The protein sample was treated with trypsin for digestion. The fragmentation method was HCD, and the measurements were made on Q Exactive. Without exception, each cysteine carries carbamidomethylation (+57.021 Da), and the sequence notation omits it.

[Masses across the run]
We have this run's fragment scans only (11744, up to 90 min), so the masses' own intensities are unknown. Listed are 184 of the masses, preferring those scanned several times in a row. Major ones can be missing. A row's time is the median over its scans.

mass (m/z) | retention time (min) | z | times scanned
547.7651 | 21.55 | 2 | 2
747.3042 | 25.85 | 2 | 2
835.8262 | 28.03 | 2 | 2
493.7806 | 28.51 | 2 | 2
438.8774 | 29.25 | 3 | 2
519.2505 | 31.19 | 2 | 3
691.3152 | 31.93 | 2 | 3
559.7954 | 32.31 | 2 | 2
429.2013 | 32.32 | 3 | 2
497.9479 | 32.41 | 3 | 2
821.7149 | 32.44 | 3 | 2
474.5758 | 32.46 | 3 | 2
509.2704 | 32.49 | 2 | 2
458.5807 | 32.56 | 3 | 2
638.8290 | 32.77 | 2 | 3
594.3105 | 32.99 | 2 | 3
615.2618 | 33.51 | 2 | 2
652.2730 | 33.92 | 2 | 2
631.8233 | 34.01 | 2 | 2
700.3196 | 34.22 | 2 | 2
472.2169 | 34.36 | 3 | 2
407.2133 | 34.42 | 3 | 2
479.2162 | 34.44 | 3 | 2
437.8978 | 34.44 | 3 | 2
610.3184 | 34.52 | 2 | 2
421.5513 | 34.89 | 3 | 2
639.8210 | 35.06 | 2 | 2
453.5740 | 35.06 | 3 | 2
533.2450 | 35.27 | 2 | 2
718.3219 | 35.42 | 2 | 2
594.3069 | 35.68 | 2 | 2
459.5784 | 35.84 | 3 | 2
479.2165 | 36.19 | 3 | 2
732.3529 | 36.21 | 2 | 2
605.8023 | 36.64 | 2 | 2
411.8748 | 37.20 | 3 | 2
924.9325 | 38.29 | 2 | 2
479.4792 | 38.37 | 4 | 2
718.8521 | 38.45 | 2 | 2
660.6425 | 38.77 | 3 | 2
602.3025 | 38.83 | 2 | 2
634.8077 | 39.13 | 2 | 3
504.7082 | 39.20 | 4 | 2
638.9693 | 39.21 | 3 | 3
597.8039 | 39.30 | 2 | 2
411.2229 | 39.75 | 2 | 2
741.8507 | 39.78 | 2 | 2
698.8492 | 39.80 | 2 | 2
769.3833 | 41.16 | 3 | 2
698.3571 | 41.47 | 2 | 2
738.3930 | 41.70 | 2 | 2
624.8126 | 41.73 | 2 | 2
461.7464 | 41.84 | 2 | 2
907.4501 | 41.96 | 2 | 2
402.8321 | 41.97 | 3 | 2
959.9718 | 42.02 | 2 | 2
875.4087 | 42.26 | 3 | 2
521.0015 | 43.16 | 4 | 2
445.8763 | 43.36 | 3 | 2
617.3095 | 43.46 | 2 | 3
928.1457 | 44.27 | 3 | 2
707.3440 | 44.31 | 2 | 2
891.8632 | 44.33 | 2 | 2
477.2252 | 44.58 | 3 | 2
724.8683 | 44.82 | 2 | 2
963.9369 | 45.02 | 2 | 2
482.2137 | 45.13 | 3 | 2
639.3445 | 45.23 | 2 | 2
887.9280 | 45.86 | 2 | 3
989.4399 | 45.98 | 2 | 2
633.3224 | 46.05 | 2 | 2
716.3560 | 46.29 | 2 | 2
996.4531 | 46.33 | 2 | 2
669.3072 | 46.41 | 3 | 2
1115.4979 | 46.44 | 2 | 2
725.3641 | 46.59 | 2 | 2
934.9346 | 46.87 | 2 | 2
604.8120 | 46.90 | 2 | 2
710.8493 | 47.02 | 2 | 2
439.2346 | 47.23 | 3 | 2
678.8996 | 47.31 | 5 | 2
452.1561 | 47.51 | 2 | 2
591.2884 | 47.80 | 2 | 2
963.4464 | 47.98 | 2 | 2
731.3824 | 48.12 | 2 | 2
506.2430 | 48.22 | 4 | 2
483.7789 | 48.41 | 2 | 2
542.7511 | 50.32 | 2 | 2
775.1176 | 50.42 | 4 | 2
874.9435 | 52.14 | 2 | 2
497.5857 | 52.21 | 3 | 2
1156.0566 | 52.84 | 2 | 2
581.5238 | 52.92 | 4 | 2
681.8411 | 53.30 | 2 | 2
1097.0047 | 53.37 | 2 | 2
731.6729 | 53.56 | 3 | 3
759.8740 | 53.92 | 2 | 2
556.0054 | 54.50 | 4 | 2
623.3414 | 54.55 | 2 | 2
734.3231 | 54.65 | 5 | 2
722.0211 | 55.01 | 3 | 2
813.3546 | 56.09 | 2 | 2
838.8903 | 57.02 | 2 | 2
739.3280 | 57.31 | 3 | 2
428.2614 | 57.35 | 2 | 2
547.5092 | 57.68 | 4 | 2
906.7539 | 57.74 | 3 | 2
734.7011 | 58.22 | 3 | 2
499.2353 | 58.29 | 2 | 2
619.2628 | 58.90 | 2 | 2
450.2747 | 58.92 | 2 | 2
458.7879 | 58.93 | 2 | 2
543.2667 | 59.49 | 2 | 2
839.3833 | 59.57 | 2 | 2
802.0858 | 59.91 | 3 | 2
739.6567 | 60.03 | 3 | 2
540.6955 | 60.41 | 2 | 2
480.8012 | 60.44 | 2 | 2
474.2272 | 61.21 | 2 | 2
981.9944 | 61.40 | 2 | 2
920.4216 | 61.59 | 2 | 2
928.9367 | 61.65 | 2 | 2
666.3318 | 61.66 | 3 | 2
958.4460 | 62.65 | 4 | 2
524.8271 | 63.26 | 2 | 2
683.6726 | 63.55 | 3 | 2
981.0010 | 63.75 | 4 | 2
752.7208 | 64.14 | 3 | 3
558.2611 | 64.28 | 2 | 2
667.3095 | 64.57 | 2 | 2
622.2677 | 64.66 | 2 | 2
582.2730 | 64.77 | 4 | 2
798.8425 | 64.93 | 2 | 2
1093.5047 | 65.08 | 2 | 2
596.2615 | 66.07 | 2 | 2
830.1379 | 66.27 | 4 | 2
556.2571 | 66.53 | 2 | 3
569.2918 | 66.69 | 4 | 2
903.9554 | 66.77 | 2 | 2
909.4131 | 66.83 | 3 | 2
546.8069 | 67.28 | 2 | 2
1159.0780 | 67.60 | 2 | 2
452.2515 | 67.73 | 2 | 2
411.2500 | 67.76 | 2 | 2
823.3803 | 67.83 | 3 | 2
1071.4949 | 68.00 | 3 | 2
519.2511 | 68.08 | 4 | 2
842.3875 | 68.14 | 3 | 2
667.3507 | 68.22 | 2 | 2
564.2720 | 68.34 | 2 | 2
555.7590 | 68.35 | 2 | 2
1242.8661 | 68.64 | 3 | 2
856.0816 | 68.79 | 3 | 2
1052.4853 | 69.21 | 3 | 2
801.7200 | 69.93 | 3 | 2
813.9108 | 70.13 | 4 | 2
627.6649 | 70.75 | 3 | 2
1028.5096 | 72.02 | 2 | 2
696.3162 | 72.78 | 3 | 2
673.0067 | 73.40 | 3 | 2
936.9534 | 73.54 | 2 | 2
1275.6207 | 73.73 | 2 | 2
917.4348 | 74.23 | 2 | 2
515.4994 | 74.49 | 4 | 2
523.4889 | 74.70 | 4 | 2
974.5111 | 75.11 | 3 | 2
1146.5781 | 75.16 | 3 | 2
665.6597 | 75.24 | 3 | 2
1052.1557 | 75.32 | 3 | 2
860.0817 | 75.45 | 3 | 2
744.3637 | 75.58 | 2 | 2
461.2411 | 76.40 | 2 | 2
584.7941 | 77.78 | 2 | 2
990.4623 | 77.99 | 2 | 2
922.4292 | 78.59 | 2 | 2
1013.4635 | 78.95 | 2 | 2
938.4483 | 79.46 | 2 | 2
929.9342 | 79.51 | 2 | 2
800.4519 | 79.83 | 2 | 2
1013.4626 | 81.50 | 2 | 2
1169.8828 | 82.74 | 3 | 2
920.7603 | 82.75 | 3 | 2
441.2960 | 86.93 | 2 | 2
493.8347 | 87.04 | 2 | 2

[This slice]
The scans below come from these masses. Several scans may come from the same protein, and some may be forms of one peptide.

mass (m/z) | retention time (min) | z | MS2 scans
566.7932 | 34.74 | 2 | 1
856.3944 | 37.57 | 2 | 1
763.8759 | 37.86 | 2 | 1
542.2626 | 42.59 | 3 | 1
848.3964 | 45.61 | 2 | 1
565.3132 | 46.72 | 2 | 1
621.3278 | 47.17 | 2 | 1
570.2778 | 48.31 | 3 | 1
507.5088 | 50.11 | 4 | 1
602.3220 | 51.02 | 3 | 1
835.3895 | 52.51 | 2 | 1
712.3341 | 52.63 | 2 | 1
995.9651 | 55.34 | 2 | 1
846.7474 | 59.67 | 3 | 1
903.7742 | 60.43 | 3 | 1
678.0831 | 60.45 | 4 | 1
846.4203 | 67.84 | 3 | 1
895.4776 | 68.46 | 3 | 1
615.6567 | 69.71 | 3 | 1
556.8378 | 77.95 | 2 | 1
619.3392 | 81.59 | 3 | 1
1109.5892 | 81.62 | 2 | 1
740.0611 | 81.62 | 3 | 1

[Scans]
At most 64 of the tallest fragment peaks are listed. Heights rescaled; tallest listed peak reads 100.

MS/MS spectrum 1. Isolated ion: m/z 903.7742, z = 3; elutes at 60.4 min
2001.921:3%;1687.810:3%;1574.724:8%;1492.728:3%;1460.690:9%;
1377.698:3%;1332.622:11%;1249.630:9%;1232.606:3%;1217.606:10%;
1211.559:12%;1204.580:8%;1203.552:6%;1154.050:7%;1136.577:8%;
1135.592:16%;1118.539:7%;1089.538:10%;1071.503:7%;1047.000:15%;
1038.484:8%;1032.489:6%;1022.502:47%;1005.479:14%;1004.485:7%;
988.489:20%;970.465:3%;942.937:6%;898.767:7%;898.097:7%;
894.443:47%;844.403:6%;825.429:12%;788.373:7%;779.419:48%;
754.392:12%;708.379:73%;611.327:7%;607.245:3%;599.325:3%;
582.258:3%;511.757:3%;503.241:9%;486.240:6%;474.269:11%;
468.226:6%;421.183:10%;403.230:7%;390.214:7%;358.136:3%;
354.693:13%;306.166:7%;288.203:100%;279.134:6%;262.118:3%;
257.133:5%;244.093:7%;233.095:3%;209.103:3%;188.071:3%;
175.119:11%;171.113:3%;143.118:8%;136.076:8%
Best hit: GLMTTIHAYTQDQNLQDAPHADLR
Chance of being right: 0.99
Annotation:
imm Y	136.076
a(2)+	143.118
b(2)+	171.113
y(1)+	175.119
internal-HA	209.103
internal-MT	233.095
internal-QD	244.093
y(2)+	288.203
y(5)++	306.166
y(6)++	354.693
internal-DQN	358.136
y(7)++	390.214
y(3)+	403.230
internal-DAPH	421.183
y(4)+	474.269
b(5)-H2O+	486.240
y(9)-NH3++	503.241
y(9)++	511.757
b(6)-H2O+	599.325
y(5)+	611.327
y(6)+	708.379
b(7)+	754.392
y(7)+	779.419
b(8)+	825.429
b(15)++	844.403
y(8)+	894.443
p-NH3+++	898.097
y(16)++	942.937
b(9)-H2O+	970.465
b(9)+	988.489
y(9)-H2O+	1004.485
y(9)-NH3+	1005.479
y(9)+	1022.502
y(18)-NH3++	1038.484
y(18)++	1047.000
b(10)+	1089.538
b(20)++	1118.539
y(10)+	1135.592
b(21)++	1154.050
y(21)++	1204.580
b(22)++	1211.559
b(11)+	1217.606
y(11)-NH3+	1232.606
y(11)+	1249.630
b(12)+	1332.622
y(12)+	1377.698
b(13)+	1460.690
y(13)+	1492.728
b(14)+	1574.724
b(15)+	1687.810
b(18)+	2001.921

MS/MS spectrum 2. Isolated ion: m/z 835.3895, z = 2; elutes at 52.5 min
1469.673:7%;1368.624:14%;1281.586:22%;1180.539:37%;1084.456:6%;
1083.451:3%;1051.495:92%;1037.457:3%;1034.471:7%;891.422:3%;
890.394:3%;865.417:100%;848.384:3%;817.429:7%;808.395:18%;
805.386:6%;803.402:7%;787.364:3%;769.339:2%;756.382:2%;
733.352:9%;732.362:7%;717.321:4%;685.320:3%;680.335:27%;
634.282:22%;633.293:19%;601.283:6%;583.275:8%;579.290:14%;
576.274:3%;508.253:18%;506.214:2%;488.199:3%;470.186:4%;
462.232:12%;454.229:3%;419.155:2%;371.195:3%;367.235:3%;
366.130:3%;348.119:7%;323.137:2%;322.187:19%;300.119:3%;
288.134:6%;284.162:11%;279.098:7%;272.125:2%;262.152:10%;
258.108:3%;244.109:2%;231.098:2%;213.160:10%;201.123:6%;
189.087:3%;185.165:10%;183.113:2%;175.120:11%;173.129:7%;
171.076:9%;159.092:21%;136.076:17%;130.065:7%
Best hit: LSTSTEWGQTAGEFR
Chance of being right: 0.90
Annotation:
imm W	159.092
internal-ST-H2O	171.076
a(2)+	173.129
y(1)+	175.120
b(2)-H2O+	183.113
internal-ST	189.087
b(2)+	201.123
internal-TE	231.098
internal-WG	244.109
internal-AGE	258.108
b(3)-H2O+	284.162
y(2)+	322.187
b(4)-H2O+	371.195
y(4)+	508.253
y(5)+	579.290
b(6)-H2O+	601.283
y(6)+	680.335
b(7)-H2O+	787.364
y(7)+	808.395
y(8)-NH3+	848.384
y(8)+	865.417
y(9)-NH3+	1034.471
y(9)+	1051.495
y(10)+	1180.539
y(11)+	1281.586
y(12)+	1368.624
y(13)+	1469.673

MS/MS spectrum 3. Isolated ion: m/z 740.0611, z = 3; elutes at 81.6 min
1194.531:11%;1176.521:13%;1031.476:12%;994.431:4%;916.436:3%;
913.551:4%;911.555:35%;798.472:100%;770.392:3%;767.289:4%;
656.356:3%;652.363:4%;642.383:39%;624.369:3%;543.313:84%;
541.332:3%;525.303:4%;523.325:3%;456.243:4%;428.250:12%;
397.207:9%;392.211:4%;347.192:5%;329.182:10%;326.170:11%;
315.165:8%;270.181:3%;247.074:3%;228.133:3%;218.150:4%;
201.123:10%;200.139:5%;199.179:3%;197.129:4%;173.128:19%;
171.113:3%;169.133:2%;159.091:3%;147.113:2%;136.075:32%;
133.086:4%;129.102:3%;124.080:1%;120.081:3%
Best hit: TVNLLDMEDYLLGVVPVEAK
Chance of being right: 0.99
Annotation:
y(1)-H2O+	129.102
imm Y	136.075
y(1)+	147.113
internal-VP-CO	169.133
internal-LG	171.113
a(2)+	173.128
internal-VP	197.129
y(2)-H2O+	200.139
b(2)+	201.123
y(2)+	218.150
internal-NL	228.133
internal-DM	247.074
internal-LGV	270.181
b(3)+	315.165
internal-PVE	326.170
y(3)-H2O+	329.182
y(3)+	347.192
internal-PVEA	397.207
b(4)+	428.250
internal-NLLD	456.243
b(5)-H2O+	523.325
y(5)-H2O+	525.303
b(5)+	541.332
y(5)+	543.313
y(6)-H2O+	624.369
y(6)+	642.383
b(6)+	656.356
y(8)+	798.472
y(9)+	911.555
b(8)+	916.436
b(9)+	1031.476
b(10)-H2O+	1176.521
b(10)+	1194.531

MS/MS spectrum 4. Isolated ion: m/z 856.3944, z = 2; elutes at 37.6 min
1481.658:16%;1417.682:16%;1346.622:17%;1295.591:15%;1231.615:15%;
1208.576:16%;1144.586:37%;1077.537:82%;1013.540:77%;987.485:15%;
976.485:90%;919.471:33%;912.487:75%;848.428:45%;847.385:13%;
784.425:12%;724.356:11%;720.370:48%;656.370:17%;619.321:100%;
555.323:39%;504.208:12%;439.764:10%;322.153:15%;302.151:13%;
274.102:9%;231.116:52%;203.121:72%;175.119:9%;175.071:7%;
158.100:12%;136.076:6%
Best hit: MVADSMTGAQTPTVM(+15.99)R
Chance of being right: 0.99
Annotation:
y(1)+	175.119
a(2)+	203.121
b(2)+	231.116
internal-ADS	274.102
b(3)+	302.151
y(2)+	322.153
b(5)+	504.208
y(5)-CH4SO+	555.323
y(5)+	619.321
y(6)-CH4SO+	656.370
y(6)+	720.370
y(7)-CH4SO+	784.425
p-H2O++	847.385
y(7)+	848.428
y(9)-CH4SO+	912.487
y(8)+	919.471
y(9)+	976.485
y(10)-CH4SO+	1013.540
y(10)+	1077.537
y(11)+	1208.576
y(12)-CH4SO+	1231.615
y(12)+	1295.591
y(14)+	1481.658

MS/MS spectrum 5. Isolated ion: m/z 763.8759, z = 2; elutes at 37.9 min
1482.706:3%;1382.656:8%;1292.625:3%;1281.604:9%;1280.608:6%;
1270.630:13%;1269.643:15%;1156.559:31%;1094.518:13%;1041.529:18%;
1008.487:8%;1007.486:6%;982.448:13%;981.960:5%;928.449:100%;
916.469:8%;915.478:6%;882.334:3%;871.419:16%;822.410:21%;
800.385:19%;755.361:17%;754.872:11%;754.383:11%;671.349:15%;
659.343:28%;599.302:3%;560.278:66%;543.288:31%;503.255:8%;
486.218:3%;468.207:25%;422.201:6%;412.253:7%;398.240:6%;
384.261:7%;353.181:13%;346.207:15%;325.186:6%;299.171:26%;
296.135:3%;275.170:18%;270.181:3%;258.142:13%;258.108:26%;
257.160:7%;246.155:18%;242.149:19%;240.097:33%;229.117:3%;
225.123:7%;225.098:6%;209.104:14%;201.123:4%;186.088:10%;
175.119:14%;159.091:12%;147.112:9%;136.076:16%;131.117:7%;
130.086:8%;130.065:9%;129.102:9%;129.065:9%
Best hit: EQIDIGAEQPAAER
Chance of being right: 0.99
Annotation:
internal-GA	129.065
y(1)+	175.119
internal-ID-CO	201.123
internal-ID	229.117
b(2)-H2O+	240.097
internal-QI	242.149
b(2)+	258.108
b(3)-H2O+	353.181
b(4)-H2O+	468.207
b(4)+	486.218
y(5)+	543.288
b(5)+	599.302
y(6)+	671.349
p-H2O++	754.872
p-NH3++	755.361
y(7)+	800.385
y(8)+	871.419
y(9)+	928.449
y(10)+	1041.529
y(11)+	1156.559
y(12)+	1269.643

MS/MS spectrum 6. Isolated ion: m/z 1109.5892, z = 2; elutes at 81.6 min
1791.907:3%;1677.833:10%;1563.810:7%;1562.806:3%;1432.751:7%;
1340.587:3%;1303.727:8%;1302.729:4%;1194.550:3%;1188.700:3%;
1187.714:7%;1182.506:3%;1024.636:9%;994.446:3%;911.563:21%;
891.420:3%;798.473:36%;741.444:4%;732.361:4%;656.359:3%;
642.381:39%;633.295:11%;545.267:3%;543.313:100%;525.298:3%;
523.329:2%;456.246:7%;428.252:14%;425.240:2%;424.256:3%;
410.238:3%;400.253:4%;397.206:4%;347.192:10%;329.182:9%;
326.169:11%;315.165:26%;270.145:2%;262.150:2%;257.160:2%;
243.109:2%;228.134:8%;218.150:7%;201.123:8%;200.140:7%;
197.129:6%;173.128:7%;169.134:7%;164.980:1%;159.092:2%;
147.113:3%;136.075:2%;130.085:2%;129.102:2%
The same neutral mass as scan 3, in a different charge state and at about the same time. Recurring here: scan 3's b(10)+, y(1)+, y(2)+, y(3)+, y(5)+, y(6)+, y(8)+ and y(9)+.
Best hit: TVNLLDMEDYLLGVVPVEAK
Chance of being right: 0.99
Annotation:
y(1)-H2O+	129.102
y(1)-NH3+	130.085
imm Y	136.075
y(1)+	147.113
internal-VP-CO	169.134
a(2)+	173.128
internal-VP	197.129
y(2)-H2O+	200.140
b(2)+	201.123
y(2)+	218.150
internal-NL	228.134
b(3)+	315.165
internal-PVE	326.169
y(3)-H2O+	329.182
y(3)+	347.192
internal-PVEA	397.206
a(4)+	400.253
b(4)-H2O+	410.238
internal-VPVE	425.240
b(4)+	428.252
internal-NLLD	456.246
b(5)-H2O+	523.329
y(5)-H2O+	525.298
y(5)+	543.313
y(6)+	642.381
b(6)+	656.359
y(7)+	741.444
y(8)+	798.473
y(9)+	911.563
y(10)+	1024.636
y(11)+	1187.714
b(10)+	1194.550
y(12)+	1302.729
y(14)+	1562.806
y(15)+	1677.833

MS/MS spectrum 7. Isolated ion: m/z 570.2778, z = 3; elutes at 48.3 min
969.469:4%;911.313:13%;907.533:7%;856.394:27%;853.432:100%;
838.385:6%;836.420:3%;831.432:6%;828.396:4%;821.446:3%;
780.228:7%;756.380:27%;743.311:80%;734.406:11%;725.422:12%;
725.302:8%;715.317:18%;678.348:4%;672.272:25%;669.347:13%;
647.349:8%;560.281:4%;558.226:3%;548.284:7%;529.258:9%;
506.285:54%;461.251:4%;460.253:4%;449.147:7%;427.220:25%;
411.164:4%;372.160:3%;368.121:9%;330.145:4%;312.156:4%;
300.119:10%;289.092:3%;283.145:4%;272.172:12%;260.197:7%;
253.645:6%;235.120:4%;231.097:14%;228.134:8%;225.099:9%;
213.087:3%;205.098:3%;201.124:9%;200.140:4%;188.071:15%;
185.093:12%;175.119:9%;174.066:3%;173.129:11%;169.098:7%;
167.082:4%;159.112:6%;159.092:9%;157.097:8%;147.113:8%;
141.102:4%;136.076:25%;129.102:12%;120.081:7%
Best hit: SHADFGGALPSYPHPR
Chance of being right: 0.99
Annotation:
imm F	120.081
imm Y	136.076
internal-PS-CO	157.097
internal-PS-H2O	167.082
y(1)+	175.119
internal-PS	185.093
internal-FG	205.098
b(2)+	225.099
internal-PH	235.120
y(4)++	253.645
y(2)+	272.172
b(8)++	372.160
b(4)+	411.164
y(7)++	427.220
y(4)+	506.285
b(5)+	558.226
y(5)+	669.347
b(7)+	672.272
a(8)+	715.317
b(8)-H2O+	725.302
b(8)+	743.311
y(6)+	756.380
a(9)+	828.396
b(9)-H2O+	838.385
y(7)+	853.432
b(9)+	856.394

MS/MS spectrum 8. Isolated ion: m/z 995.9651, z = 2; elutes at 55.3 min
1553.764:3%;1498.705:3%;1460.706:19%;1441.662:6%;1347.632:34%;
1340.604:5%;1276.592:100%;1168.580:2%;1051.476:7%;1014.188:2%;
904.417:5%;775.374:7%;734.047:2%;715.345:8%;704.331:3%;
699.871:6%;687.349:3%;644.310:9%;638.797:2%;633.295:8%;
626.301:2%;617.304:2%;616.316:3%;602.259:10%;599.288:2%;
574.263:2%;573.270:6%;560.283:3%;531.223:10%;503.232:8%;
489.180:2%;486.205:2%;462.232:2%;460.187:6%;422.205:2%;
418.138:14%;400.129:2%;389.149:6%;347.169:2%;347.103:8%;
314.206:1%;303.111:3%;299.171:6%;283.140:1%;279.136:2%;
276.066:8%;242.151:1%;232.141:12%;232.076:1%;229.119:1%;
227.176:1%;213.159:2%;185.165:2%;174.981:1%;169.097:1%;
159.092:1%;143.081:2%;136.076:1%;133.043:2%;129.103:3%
Best hit: AACDILAPQFEASNGVDGR
Chance of being right: 0.99
Annotation:
imm C(cam)	133.043
b(2)+	143.081
internal-AP	169.097
internal-IL	227.176
internal-DI	229.119
internal-AC	232.076
y(2)+	232.141
internal-CD	276.066
b(3)+	303.111
internal-ACD	347.103
y(3)+	347.169
internal-CDI	389.149
b(4)-H2O+	400.129
b(4)+	418.138
internal-ACDI	460.187
a(5)+	503.232
b(5)+	531.223
internal-PQFEA	573.270
y(6)-H2O+	599.288
a(6)+	616.316
y(6)+	617.304
b(6)-H2O+	626.301
y(12)++	638.797
b(6)+	644.310
a(7)+	687.349
y(7)+	704.331
b(7)+	715.345
y(8)+	775.374
y(9)+	904.417
y(10)+	1051.476
y(12)+	1276.592
y(13)+	1347.632
y(14)+	1460.706

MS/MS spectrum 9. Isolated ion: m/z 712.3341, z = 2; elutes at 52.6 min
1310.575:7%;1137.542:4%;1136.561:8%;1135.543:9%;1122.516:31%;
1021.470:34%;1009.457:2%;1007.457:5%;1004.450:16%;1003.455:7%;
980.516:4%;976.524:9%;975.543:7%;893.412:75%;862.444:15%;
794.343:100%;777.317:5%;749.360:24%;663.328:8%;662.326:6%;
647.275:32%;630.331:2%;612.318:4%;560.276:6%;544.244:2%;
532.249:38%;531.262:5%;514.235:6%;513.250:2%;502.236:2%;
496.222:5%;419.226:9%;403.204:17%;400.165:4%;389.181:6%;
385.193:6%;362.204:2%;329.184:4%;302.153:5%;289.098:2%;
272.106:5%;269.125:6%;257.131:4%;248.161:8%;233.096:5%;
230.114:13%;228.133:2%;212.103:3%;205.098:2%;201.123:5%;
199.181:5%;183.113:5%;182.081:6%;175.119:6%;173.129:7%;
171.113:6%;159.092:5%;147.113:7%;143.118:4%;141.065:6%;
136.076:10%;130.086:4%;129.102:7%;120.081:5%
Best hit: LGMTQVFDENNR
Chance of being right: 0.99
Annotation:
imm F	120.081
a(2)+	143.118
b(2)+	171.113
y(1)+	175.119
internal-TQ-H2O	212.103
internal-QV	228.133
internal-TQ	230.114
internal-MT	233.096
b(3)+	302.153
internal-TQV	329.184
b(4)-H2O+	385.193
b(4)+	403.204
y(8)-H2O++	502.236
b(5)-H2O+	513.250
b(5)-NH3+	514.235
b(5)+	531.262
y(4)+	532.249
b(6)-H2O+	612.318
b(6)+	630.331
y(5)+	647.275
y(6)-NH3+	777.317
y(6)+	794.343
y(7)+	893.412
b(9)-H2O+	1003.455
b(9)-NH3+	1004.450
b(9)+	1021.470
y(9)+	1122.516
y(11)+	1310.575

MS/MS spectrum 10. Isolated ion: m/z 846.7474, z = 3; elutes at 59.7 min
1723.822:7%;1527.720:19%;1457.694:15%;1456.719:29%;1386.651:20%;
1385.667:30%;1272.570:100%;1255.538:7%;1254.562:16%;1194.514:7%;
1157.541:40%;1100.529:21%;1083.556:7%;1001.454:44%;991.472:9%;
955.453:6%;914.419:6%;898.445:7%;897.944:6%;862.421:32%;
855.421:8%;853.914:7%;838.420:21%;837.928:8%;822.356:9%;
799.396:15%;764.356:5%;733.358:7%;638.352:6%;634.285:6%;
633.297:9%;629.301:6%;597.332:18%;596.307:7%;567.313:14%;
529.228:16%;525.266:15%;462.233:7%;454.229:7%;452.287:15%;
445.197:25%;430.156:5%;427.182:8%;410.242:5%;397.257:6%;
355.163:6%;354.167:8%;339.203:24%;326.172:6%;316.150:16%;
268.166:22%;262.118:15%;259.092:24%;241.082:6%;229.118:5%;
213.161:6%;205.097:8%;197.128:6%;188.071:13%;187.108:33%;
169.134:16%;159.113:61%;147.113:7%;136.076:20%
Best hit: SVEELADAPVAALN(+0.98)GVSDSDAEHLK
Chance of being right: 0.99
Annotation:
y(1)+	147.113
a(2)+	159.113
internal-PV-CO	169.134
b(2)+	187.108
internal-PV	197.128
internal-VE	229.118
internal-EE-H2O	241.082
internal-EE	259.092
internal-APV	268.166
b(3)+	316.150
internal-APVA	339.203
internal-ADAP	355.163
y(3)+	397.257
b(4)-H2O+	427.182
b(4)+	445.197
internal-PVAAL	452.287
internal-PVAALN(+0.98)	567.313
y(5)+	597.332
y(15)++	764.356
y(7)+	799.396
y(17)-NH3++	853.914
y(17)++	862.421
y(18)++	897.944
y(18)++ M+1	898.445
y(8)+	914.419
y(19)++	955.453
y(9)+	1001.454
y(10)+	1100.529
y(11)+	1157.541
y(12)-H2O+	1254.562
y(12)-NH3+	1255.538
y(12)+	1272.570
y(13)+	1385.667
y(14)+	1456.719
y(15)+	1527.720
y(17)+	1723.822

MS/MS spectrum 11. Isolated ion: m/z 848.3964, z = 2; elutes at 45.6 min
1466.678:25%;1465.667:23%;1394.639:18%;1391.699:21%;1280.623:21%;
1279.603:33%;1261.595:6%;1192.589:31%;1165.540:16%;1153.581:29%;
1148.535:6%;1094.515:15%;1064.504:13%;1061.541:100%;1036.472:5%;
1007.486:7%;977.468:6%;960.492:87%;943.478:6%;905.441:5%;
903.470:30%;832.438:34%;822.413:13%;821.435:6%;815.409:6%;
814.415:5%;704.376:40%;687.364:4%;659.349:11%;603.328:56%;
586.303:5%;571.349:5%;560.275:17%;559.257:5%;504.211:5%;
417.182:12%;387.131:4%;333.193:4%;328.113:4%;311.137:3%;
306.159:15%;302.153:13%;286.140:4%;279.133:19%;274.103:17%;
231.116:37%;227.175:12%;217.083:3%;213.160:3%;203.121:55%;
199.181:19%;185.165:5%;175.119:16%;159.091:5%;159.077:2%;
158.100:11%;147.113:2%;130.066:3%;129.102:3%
Against scan 4, this peptide measures about 16.00 Da lighter. The peaks in common include scan 4's b(2)+, b(3)+, b(5)+ and y(1)+. Moved by the same mass: scan 4's y(2)+ to 306.159, y(5)+ to 603.328, y(6)+ to 704.376, y(7)+ to 832.438, y(8)+ to 903.470.
Best hit: MVADSMTGAQTPTVMR
Chance of being right: 0.99
Annotation:
internal-TG	159.077
y(1)+	175.119
a(2)+	203.121
b(2)+	231.116
internal-ADS	274.103
internal-VAD	286.140
b(3)+	302.153
y(2)+	306.159
b(4)+	417.182
b(5)+	504.211
y(5)-NH3+	586.303
y(5)+	603.328
y(6)+	704.376
y(7)-NH3+	815.409
y(7)+	832.438
y(8)+	903.470
y(9)+	960.492
y(10)+	1061.541
y(11)+	1192.589
y(12)-H2O+	1261.595
y(12)+	1279.603
y(13)+	1394.639
y(14)+	1465.667
y(14)+ M+1	1466.678

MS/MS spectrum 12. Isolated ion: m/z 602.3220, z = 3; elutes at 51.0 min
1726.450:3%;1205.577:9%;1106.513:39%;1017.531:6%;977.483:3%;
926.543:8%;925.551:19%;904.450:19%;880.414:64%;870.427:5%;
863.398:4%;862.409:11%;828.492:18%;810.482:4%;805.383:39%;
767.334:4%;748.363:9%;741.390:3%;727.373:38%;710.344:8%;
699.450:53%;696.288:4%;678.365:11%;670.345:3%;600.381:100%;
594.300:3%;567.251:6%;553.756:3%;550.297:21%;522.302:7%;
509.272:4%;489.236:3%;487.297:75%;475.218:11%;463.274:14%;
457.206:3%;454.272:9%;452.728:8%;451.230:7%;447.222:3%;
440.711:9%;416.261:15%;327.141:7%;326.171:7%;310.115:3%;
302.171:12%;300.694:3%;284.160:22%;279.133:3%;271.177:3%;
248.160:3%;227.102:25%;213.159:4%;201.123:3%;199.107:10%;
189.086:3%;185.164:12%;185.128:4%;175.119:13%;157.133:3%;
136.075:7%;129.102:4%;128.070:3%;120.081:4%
Best hit: LAEHVQSDPEVIAQLR
Chance of being right: 0.99
Annotation:
a(2)+	157.133
y(1)+	175.119
b(2)+	185.128
internal-VI-CO	185.164
internal-PE-CO	199.107
internal-VI	213.159
internal-PE	227.102
y(2)-NH3+	271.177
y(5)++	300.694
internal-PEV	326.171
y(3)+	416.261
b(8)++	440.711
b(4)+	451.230
y(8)-H2O++	454.272
y(8)++	463.274
y(4)+	487.297
b(9)++	489.236
a(5)+	522.302
b(5)+	550.297
b(10)++	553.756
y(5)+	600.381
y(6)+	699.450
b(7)-NH3+	748.363
y(7)-H2O+	810.482
y(7)+	828.492
b(8)-H2O+	862.409
b(8)+	880.414
y(8)+	925.551
b(10)+	1106.513
b(11)+	1205.577

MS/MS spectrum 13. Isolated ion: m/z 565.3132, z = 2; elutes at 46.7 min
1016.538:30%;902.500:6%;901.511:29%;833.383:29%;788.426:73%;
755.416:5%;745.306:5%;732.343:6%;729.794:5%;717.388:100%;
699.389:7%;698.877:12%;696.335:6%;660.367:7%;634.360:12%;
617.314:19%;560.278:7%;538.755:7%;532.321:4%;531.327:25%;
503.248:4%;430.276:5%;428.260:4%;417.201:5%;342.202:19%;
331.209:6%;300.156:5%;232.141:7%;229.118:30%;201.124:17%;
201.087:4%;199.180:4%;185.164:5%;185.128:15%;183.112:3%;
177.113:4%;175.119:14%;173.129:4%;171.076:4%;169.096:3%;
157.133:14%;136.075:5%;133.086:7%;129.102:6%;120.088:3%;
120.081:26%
Best hit: IDLAGETVVGR
Chance of being right: 0.99
Annotation:
internal-LA-CO	157.133
y(1)+	175.119
internal-LA	185.128
a(2)+	201.124
b(2)+	229.118
y(2)+	232.141
internal-DLA	300.156
y(3)+	331.209
b(3)+	342.202
y(4)+	430.276
y(5)+	531.327
y(6)+	660.367
y(7)+	717.388
y(8)+	788.426
y(9)+	901.511
y(10)+	1016.538

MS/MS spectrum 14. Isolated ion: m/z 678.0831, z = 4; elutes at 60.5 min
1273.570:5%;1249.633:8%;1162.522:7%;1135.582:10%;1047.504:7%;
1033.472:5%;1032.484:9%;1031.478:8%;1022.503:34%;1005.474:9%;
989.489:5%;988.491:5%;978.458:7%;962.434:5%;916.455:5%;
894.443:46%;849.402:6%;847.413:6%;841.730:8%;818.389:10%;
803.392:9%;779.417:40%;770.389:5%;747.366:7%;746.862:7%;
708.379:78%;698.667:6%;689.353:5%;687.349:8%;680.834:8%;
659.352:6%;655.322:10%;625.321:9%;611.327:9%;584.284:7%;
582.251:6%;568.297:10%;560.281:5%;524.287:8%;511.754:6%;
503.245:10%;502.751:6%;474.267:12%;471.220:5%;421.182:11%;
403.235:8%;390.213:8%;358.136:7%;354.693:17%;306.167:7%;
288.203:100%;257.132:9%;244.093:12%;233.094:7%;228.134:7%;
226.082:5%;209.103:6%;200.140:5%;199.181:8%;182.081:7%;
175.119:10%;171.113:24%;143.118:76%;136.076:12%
Same neutral mass as scan 1, at another charge and at about the same time. Shared peaks include that scan's y(6)++, y(7)+, y(7)++, y(8)+, y(9)+, y(9)++, y(10)+ and y(11)+.
Best hit: GLMTTIHAYTQDQNLQDAPHADLR
Chance of being right: 0.99
Annotation:
imm Y	136.076
a(2)+	143.118
b(2)+	171.113
y(1)+	175.119
internal-NL-CO	200.140
internal-HA	209.103
internal-NL	228.134
internal-MT	233.094
internal-QD	244.093
y(2)+	288.203
y(5)++	306.167
y(6)++	354.693
internal-DQN	358.136
y(7)++	390.213
y(3)+	403.235
internal-DAPH	421.182
internal-DQNL	471.220
y(4)+	474.267
y(9)-H2O++	502.751
y(9)-NH3++	503.245
y(9)++	511.754
y(10)++	568.297
y(5)+	611.327
y(11)++	625.321
y(12)-NH3++	680.834
y(12)++	689.353
y(6)+	708.379
y(13)++	746.862
y(13)++ M+1	747.366
y(7)+	779.417
y(21)+++	803.392
y(8)+	894.443
y(17)++	978.458
b(9)+	988.491
b(9)+ M+1	989.489
y(9)-NH3+	1005.474
y(9)+	1022.503
y(10)+	1135.582
y(11)+	1249.633

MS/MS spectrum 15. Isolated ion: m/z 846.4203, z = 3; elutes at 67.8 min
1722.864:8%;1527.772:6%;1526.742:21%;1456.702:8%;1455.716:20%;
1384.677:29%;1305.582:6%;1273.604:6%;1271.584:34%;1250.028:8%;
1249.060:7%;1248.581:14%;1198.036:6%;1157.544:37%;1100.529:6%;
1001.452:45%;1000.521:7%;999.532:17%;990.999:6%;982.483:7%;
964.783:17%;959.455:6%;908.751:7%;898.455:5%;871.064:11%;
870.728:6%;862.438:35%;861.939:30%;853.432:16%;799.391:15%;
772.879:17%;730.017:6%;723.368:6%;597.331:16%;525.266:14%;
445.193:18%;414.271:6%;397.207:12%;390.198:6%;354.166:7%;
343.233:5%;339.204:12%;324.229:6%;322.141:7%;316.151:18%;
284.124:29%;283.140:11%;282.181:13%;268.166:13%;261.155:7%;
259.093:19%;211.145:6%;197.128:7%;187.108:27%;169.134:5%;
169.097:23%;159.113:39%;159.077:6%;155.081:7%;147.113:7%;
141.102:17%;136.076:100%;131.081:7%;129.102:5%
Against scan 10, the neutral mass is about 0.98 Da lighter. The peaks in common include scan 10's b(3)+, b(4)+, y(1)+, y(5)+, y(7)+, y(9)+, y(10)+ and y(11)+. Shifted by that mass: that scan's y(12)+ to 1271.584, y(13)+ to 1384.677, y(14)+ to 1455.716, y(15)+ to 1526.742, y(17)+ to 1722.864.
Best hit: SVEELADAPVAALNGVSDSDAEHLK
Chance of being right: 0.99
Annotation:
y(1)-H2O+	129.102
y(1)+	147.113
a(2)+	159.113
b(2)-H2O+	169.097
internal-PV-CO	169.134
b(2)+	187.108
internal-PV	197.128
internal-EE	259.093
internal-APV	268.166
internal-DAP	284.124
b(3)+	316.151
internal-APVA	339.204
b(4)+	445.193
y(5)+	597.331
y(7)+	799.391
y(17)-NH3++	853.432
y(17)++	861.939
y(17)++ M+1	862.438
y(9)+	1001.452
y(10)+	1100.529
y(11)+	1157.544
y(12)+	1271.584
y(13)+	1384.677
y(14)+	1455.716
y(15)+	1526.742
y(17)+	1722.864

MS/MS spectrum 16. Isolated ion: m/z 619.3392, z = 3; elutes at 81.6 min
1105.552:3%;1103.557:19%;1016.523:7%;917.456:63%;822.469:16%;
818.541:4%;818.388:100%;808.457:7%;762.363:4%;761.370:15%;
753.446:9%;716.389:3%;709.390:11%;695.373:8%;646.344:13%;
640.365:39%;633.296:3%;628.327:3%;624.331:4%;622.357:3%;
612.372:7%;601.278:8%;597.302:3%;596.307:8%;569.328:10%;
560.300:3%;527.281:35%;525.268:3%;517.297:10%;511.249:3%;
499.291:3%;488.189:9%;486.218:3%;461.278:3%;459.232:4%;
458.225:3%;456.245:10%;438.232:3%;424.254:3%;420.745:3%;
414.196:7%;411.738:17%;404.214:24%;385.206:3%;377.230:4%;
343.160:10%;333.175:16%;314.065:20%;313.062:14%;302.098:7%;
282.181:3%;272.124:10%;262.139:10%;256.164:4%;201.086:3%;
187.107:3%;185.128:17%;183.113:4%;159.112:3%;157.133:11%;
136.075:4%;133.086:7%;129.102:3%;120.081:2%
Best hit: LAAAEAILSVVGDELAADK
Chance of being right: 0.99
Annotation:
y(1)-H2O+	129.102
a(2)+	157.133
internal-SV-CO	159.112
b(2)+	185.128
internal-SV	187.107
internal-AE	201.086
b(3)+	256.164
y(2)+	262.139
internal-AAE	272.124
internal-GDE	302.098
y(3)+	333.175
internal-AAAE	343.160
internal-AEAI	385.206
y(4)+	404.214
b(5)-H2O+	438.232
b(5)+	456.245
y(9)++	459.232
y(5)-H2O+	499.291
y(5)+	517.297
b(6)+	527.281
a(7)+	612.372
b(7)-H2O+	622.357
y(6)-H2O+	628.327
b(7)+	640.365
y(6)+	646.344
b(8)+	753.446
y(7)+	761.370
y(8)+	818.388
b(9)-H2O+	822.469
y(9)+	917.456
y(10)+	1016.523
y(11)+	1103.557

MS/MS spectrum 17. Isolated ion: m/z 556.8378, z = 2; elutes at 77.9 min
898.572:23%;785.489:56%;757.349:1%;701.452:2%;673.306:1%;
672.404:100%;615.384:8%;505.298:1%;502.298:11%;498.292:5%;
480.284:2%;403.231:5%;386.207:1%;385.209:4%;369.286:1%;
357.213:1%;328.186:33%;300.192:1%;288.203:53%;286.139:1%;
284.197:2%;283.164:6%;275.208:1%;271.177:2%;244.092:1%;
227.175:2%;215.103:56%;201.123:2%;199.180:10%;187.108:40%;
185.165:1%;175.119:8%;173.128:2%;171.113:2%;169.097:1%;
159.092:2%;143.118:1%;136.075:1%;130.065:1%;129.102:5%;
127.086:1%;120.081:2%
Best hit: DVLLGIVDLR
Chance of being right: 0.99
Annotation:
internal-LG-CO	143.118
internal-LG	171.113
y(1)+	175.119
a(2)+	187.108
internal-LL-CO	199.180
b(2)+	215.103
internal-LL	227.175
y(2)-NH3+	271.177
internal-LLG	284.197
y(2)+	288.203
a(3)+	300.192
b(3)+	328.186
internal-GIVD	385.209
y(3)-NH3+	386.207
y(3)+	403.231
b(5)-H2O+	480.284
b(5)+	498.292
y(4)+	502.298
y(5)+	615.384
y(6)+	672.404
y(7)+	785.489
y(8)+	898.572

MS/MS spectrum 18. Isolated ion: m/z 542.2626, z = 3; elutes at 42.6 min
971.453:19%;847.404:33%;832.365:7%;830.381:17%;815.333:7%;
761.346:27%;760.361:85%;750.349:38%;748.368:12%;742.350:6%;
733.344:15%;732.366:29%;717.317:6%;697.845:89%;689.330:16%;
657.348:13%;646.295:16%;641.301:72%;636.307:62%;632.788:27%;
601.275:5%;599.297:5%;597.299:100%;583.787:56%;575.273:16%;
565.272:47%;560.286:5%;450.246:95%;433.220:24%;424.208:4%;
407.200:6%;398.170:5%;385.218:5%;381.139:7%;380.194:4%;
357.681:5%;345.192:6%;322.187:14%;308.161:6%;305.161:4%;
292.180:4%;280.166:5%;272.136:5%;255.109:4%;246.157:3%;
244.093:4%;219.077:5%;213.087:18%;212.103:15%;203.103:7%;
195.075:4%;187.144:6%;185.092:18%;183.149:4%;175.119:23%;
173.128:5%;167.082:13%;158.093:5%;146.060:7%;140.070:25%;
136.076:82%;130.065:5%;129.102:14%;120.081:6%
Best hit: ETLDRYPNADQFR
Chance of being right: 0.99
Annotation:
imm F	120.081
imm Y	136.076
y(1)-NH3+	158.093
y(1)+	175.119
a(2)+	203.103
internal-PN	212.103
b(2)-H2O+	213.087
internal-DQ	244.093
internal-DR	272.136
y(2)-NH3+	305.161
b(5)++	308.161
y(2)+	322.187
internal-LDR	385.218
y(7)++	424.208
y(3)-NH3+	433.220
y(3)+	450.246
y(4)+	565.272
y(9)-NH3++	575.273
y(9)++	583.787
b(5)-H2O+	597.299
y(10)-NH3++	632.788
y(5)+	636.307
y(10)++	641.301
y(11)-NH3++	689.330
y(11)++	697.845
b(12)-NH3++	717.317
y(12)++	748.368
y(6)+	750.349
b(6)-H2O+	760.361
b(6)-NH3+	761.346
y(7)-NH3+	830.381
y(7)+	847.404
b(8)-H2O+	971.453

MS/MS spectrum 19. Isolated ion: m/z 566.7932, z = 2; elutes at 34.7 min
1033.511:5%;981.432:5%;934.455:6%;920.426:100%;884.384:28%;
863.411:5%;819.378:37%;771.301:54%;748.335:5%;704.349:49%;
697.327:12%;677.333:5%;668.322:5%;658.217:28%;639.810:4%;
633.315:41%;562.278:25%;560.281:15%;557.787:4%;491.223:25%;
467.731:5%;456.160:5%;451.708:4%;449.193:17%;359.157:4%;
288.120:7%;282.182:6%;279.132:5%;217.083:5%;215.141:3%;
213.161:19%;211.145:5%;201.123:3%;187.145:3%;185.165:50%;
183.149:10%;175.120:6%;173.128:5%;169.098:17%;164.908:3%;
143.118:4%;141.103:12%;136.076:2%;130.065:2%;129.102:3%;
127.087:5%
Best hit: VLTDAAINCR
Chance of being right: 0.99
Annotation:
y(1)+	175.120
a(2)+	185.165
internal-LT-CO	187.145
b(2)+	213.161
internal-LT	215.141
internal-TD	217.083
internal-TDA	288.120
internal-TDAA	359.157
y(3)+	449.193
y(8)-H2O++	451.708
p-H2O++	557.787
y(4)+	562.278
y(5)+	633.315
y(6)+	704.349
y(7)+	819.378
y(8)+	920.426
y(9)+	1033.511

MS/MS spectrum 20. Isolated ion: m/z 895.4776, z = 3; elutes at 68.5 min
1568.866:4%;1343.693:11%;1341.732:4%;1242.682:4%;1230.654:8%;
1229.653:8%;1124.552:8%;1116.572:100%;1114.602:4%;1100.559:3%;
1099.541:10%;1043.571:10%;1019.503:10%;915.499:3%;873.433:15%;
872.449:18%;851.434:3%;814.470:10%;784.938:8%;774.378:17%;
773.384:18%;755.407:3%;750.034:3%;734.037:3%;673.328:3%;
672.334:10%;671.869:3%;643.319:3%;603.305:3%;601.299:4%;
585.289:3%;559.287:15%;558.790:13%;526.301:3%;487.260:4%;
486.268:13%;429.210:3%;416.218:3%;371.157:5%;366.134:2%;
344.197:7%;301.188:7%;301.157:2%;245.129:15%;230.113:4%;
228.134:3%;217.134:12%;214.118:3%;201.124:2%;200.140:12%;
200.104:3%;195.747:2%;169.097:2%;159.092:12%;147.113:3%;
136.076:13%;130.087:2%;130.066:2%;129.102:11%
Best hit: AKVELSSVTQAQVNLPFVTADANGPK
Chance of being right: 0.99
Annotation:
y(1)-H2O+	129.102
y(1)-NH3+	130.087
y(1)+	147.113
internal-QA	200.104
b(2)+	200.140
internal-LS	201.124
internal-VN	214.118
internal-PF-CO	217.134
internal-QV	228.134
internal-TQ	230.113
internal-PF	245.129
y(3)+	301.188
internal-PFV	344.197
internal-TQAQ	429.210
y(5)+	486.268
y(11)++	558.790
y(11)++ M+1	559.287
y(6)+	601.299
y(7)+	672.334
y(8)+	773.384
b(15)++	784.938
b(8)+	814.470
y(9)+	872.449
y(10)+	1019.503
b(10)+	1043.571
y(11)-NH3+	1099.541
b(11)+	1114.602
y(11)+	1116.572
y(12)+	1229.653
y(12)+ M+1	1230.654
b(12)+	1242.682
b(13)+	1341.732
y(13)+	1343.693
b(15)+	1568.866

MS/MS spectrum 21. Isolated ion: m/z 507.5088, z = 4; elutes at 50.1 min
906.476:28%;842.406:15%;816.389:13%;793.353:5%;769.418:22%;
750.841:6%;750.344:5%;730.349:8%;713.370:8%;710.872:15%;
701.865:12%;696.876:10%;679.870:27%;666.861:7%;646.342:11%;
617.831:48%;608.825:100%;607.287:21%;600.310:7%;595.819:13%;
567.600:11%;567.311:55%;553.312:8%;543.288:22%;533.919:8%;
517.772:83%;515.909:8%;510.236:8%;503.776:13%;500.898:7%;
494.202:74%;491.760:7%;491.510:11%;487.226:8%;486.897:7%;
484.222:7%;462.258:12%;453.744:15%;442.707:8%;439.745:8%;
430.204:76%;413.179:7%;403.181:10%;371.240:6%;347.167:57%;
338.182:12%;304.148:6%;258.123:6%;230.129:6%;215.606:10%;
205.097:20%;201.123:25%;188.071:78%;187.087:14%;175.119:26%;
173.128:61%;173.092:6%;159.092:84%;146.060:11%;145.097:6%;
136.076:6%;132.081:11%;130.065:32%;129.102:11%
Best hit: TLRPETAHQVTWLM(+15.99)GDR
Chance of being right: 0.99
Annotation:
internal-TA-CO	145.097
imm W	159.092
internal-TA	173.092
internal-VT-CO	173.128
y(1)+	175.119
internal-VT	201.123
y(5)++	304.148
y(3)+	347.167
b(3)+	371.240
y(4)-CH4SO+	430.204
b(8)++	453.744
p-CH4SO++++	491.510
p-CH4SO++++ M+1	491.760
y(4)+	494.202
b(9)++	517.772
y(5)-CH4SO+	543.288
b(10)++	567.311
y(5)+	607.287
b(11)-H2O++	608.825
b(11)++	617.831
b(12)-H2O++	701.865
b(12)++	710.872
b(7)+	769.418
b(8)+	906.476

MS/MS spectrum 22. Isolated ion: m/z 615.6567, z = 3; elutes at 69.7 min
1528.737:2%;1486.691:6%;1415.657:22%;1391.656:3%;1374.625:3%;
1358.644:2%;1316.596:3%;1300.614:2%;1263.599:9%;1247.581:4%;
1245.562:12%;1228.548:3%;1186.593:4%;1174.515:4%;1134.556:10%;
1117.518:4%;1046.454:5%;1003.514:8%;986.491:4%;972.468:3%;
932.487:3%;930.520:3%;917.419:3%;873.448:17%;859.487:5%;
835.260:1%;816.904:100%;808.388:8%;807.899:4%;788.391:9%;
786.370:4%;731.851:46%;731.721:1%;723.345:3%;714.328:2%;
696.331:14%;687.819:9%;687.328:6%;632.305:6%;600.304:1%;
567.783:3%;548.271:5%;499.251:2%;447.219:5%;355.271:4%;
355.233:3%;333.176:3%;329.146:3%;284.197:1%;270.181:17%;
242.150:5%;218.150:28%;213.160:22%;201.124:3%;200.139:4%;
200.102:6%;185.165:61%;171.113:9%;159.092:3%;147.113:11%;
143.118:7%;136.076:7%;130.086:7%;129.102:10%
Best hit: VLGLAQEMADRLTNDAK
Chance of being right: 0.99
Annotation:
y(1)-H2O+	129.102
y(1)-NH3+	130.086
internal-LG-CO	143.118
y(1)+	147.113
internal-LG	171.113
a(2)+	185.165
internal-AQ	200.102
y(2)-H2O+	200.139
y(2)-NH3+	201.124
b(2)+	213.160
y(2)+	218.150
internal-GLA	242.150
b(3)+	270.181
internal-LGL	284.197
internal-AQE	329.146
y(3)+	333.176
internal-LGLA	355.233
y(4)+	447.219
y(5)+	548.271
y(10)++	567.783
y(11)++	632.305
y(12)-H2O++	687.328
y(12)-NH3++	687.819
y(12)++	696.331
y(13)-NH3++	723.345
y(13)++	731.851
y(14)++	788.391
y(15)-H2O++	807.899
y(15)-NH3++	808.388
y(15)++	816.904
y(16)++	873.448
y(8)+	932.487
y(9)-NH3+	986.491
y(9)+	1003.514
y(10)+	1134.556
y(11)+	1263.599
y(12)-NH3+	1374.625
y(12)+	1391.656

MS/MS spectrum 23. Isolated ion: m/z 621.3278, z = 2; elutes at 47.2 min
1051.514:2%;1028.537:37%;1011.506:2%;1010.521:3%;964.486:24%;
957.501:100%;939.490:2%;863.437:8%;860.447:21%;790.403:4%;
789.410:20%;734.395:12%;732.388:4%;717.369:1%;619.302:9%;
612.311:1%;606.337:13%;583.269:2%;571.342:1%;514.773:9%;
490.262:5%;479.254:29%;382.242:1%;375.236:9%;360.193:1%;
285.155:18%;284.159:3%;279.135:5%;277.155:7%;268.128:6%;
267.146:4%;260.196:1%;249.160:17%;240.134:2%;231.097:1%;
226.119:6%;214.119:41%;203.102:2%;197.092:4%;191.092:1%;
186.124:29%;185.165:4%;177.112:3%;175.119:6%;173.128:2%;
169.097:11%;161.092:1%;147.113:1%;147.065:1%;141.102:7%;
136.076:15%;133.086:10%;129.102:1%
Best hit: NVAPAGLEDSLR
Chance of being right: 0.99
Annotation:
internal-AP-CO	141.102
internal-AP	169.097
y(1)+	175.119
a(2)+	186.124
b(2)-NH3+	197.092
b(2)+	214.119
internal-PAG	226.119
internal-APA	240.134
b(3)-H2O+	267.146
b(3)-NH3+	268.128
b(3)+	285.155
y(3)+	375.236
y(9)++	479.254
y(4)+	490.262
y(10)++	514.773
internal-PAGLED	583.269
y(5)+	619.302
y(6)+	732.388
y(7)+	789.410
y(8)+	860.447
y(9)-H2O+	939.490
y(9)+	957.501
y(10)-H2O+	1010.521
y(10)-NH3+	1011.506
y(10)+	1028.537

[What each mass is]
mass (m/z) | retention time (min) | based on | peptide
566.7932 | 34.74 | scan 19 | VLTDAAINCR
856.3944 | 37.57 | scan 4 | MVADSMTGAQTPTVM(+15.99)R
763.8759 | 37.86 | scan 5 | EQIDIGAEQPAAER
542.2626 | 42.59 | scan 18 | ETLDRYPNADQFR
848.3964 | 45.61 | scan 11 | MVADSMTGAQTPTVMR
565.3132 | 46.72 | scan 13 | IDLAGETVVGR
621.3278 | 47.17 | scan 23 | NVAPAGLEDSLR
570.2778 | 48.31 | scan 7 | SHADFGGALPSYPHPR
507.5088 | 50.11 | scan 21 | TLRPETAHQVTWLM(+15.99)GDR
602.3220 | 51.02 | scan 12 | LAEHVQSDPEVIAQLR
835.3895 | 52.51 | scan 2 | LSTSTEWGQTAGEFR
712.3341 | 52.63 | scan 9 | LGMTQVFDENNR
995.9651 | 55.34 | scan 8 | AACDILAPQFEASNGVDGR
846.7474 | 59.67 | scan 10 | SVEELADAPVAALN(+0.98)GVSDSDAEHLK
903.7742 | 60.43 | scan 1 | GLMTTIHAYTQDQNLQDAPHADLR
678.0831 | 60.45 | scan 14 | GLMTTIHAYTQDQNLQDAPHADLR
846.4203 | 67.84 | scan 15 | SVEELADAPVAALNGVSDSDAEHLK
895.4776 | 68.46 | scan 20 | AKVELSSVTQAQVNLPFVTADANGPK
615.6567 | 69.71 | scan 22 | VLGLAQEMADRLTNDAK
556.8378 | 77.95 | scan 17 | DVLLGIVDLR
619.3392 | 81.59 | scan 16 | LAAAEAILSVVGDELAADK
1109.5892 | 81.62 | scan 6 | TVNLLDMEDYLLGVVPVEAK
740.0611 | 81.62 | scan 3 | TVNLLDMEDYLLGVVPVEAK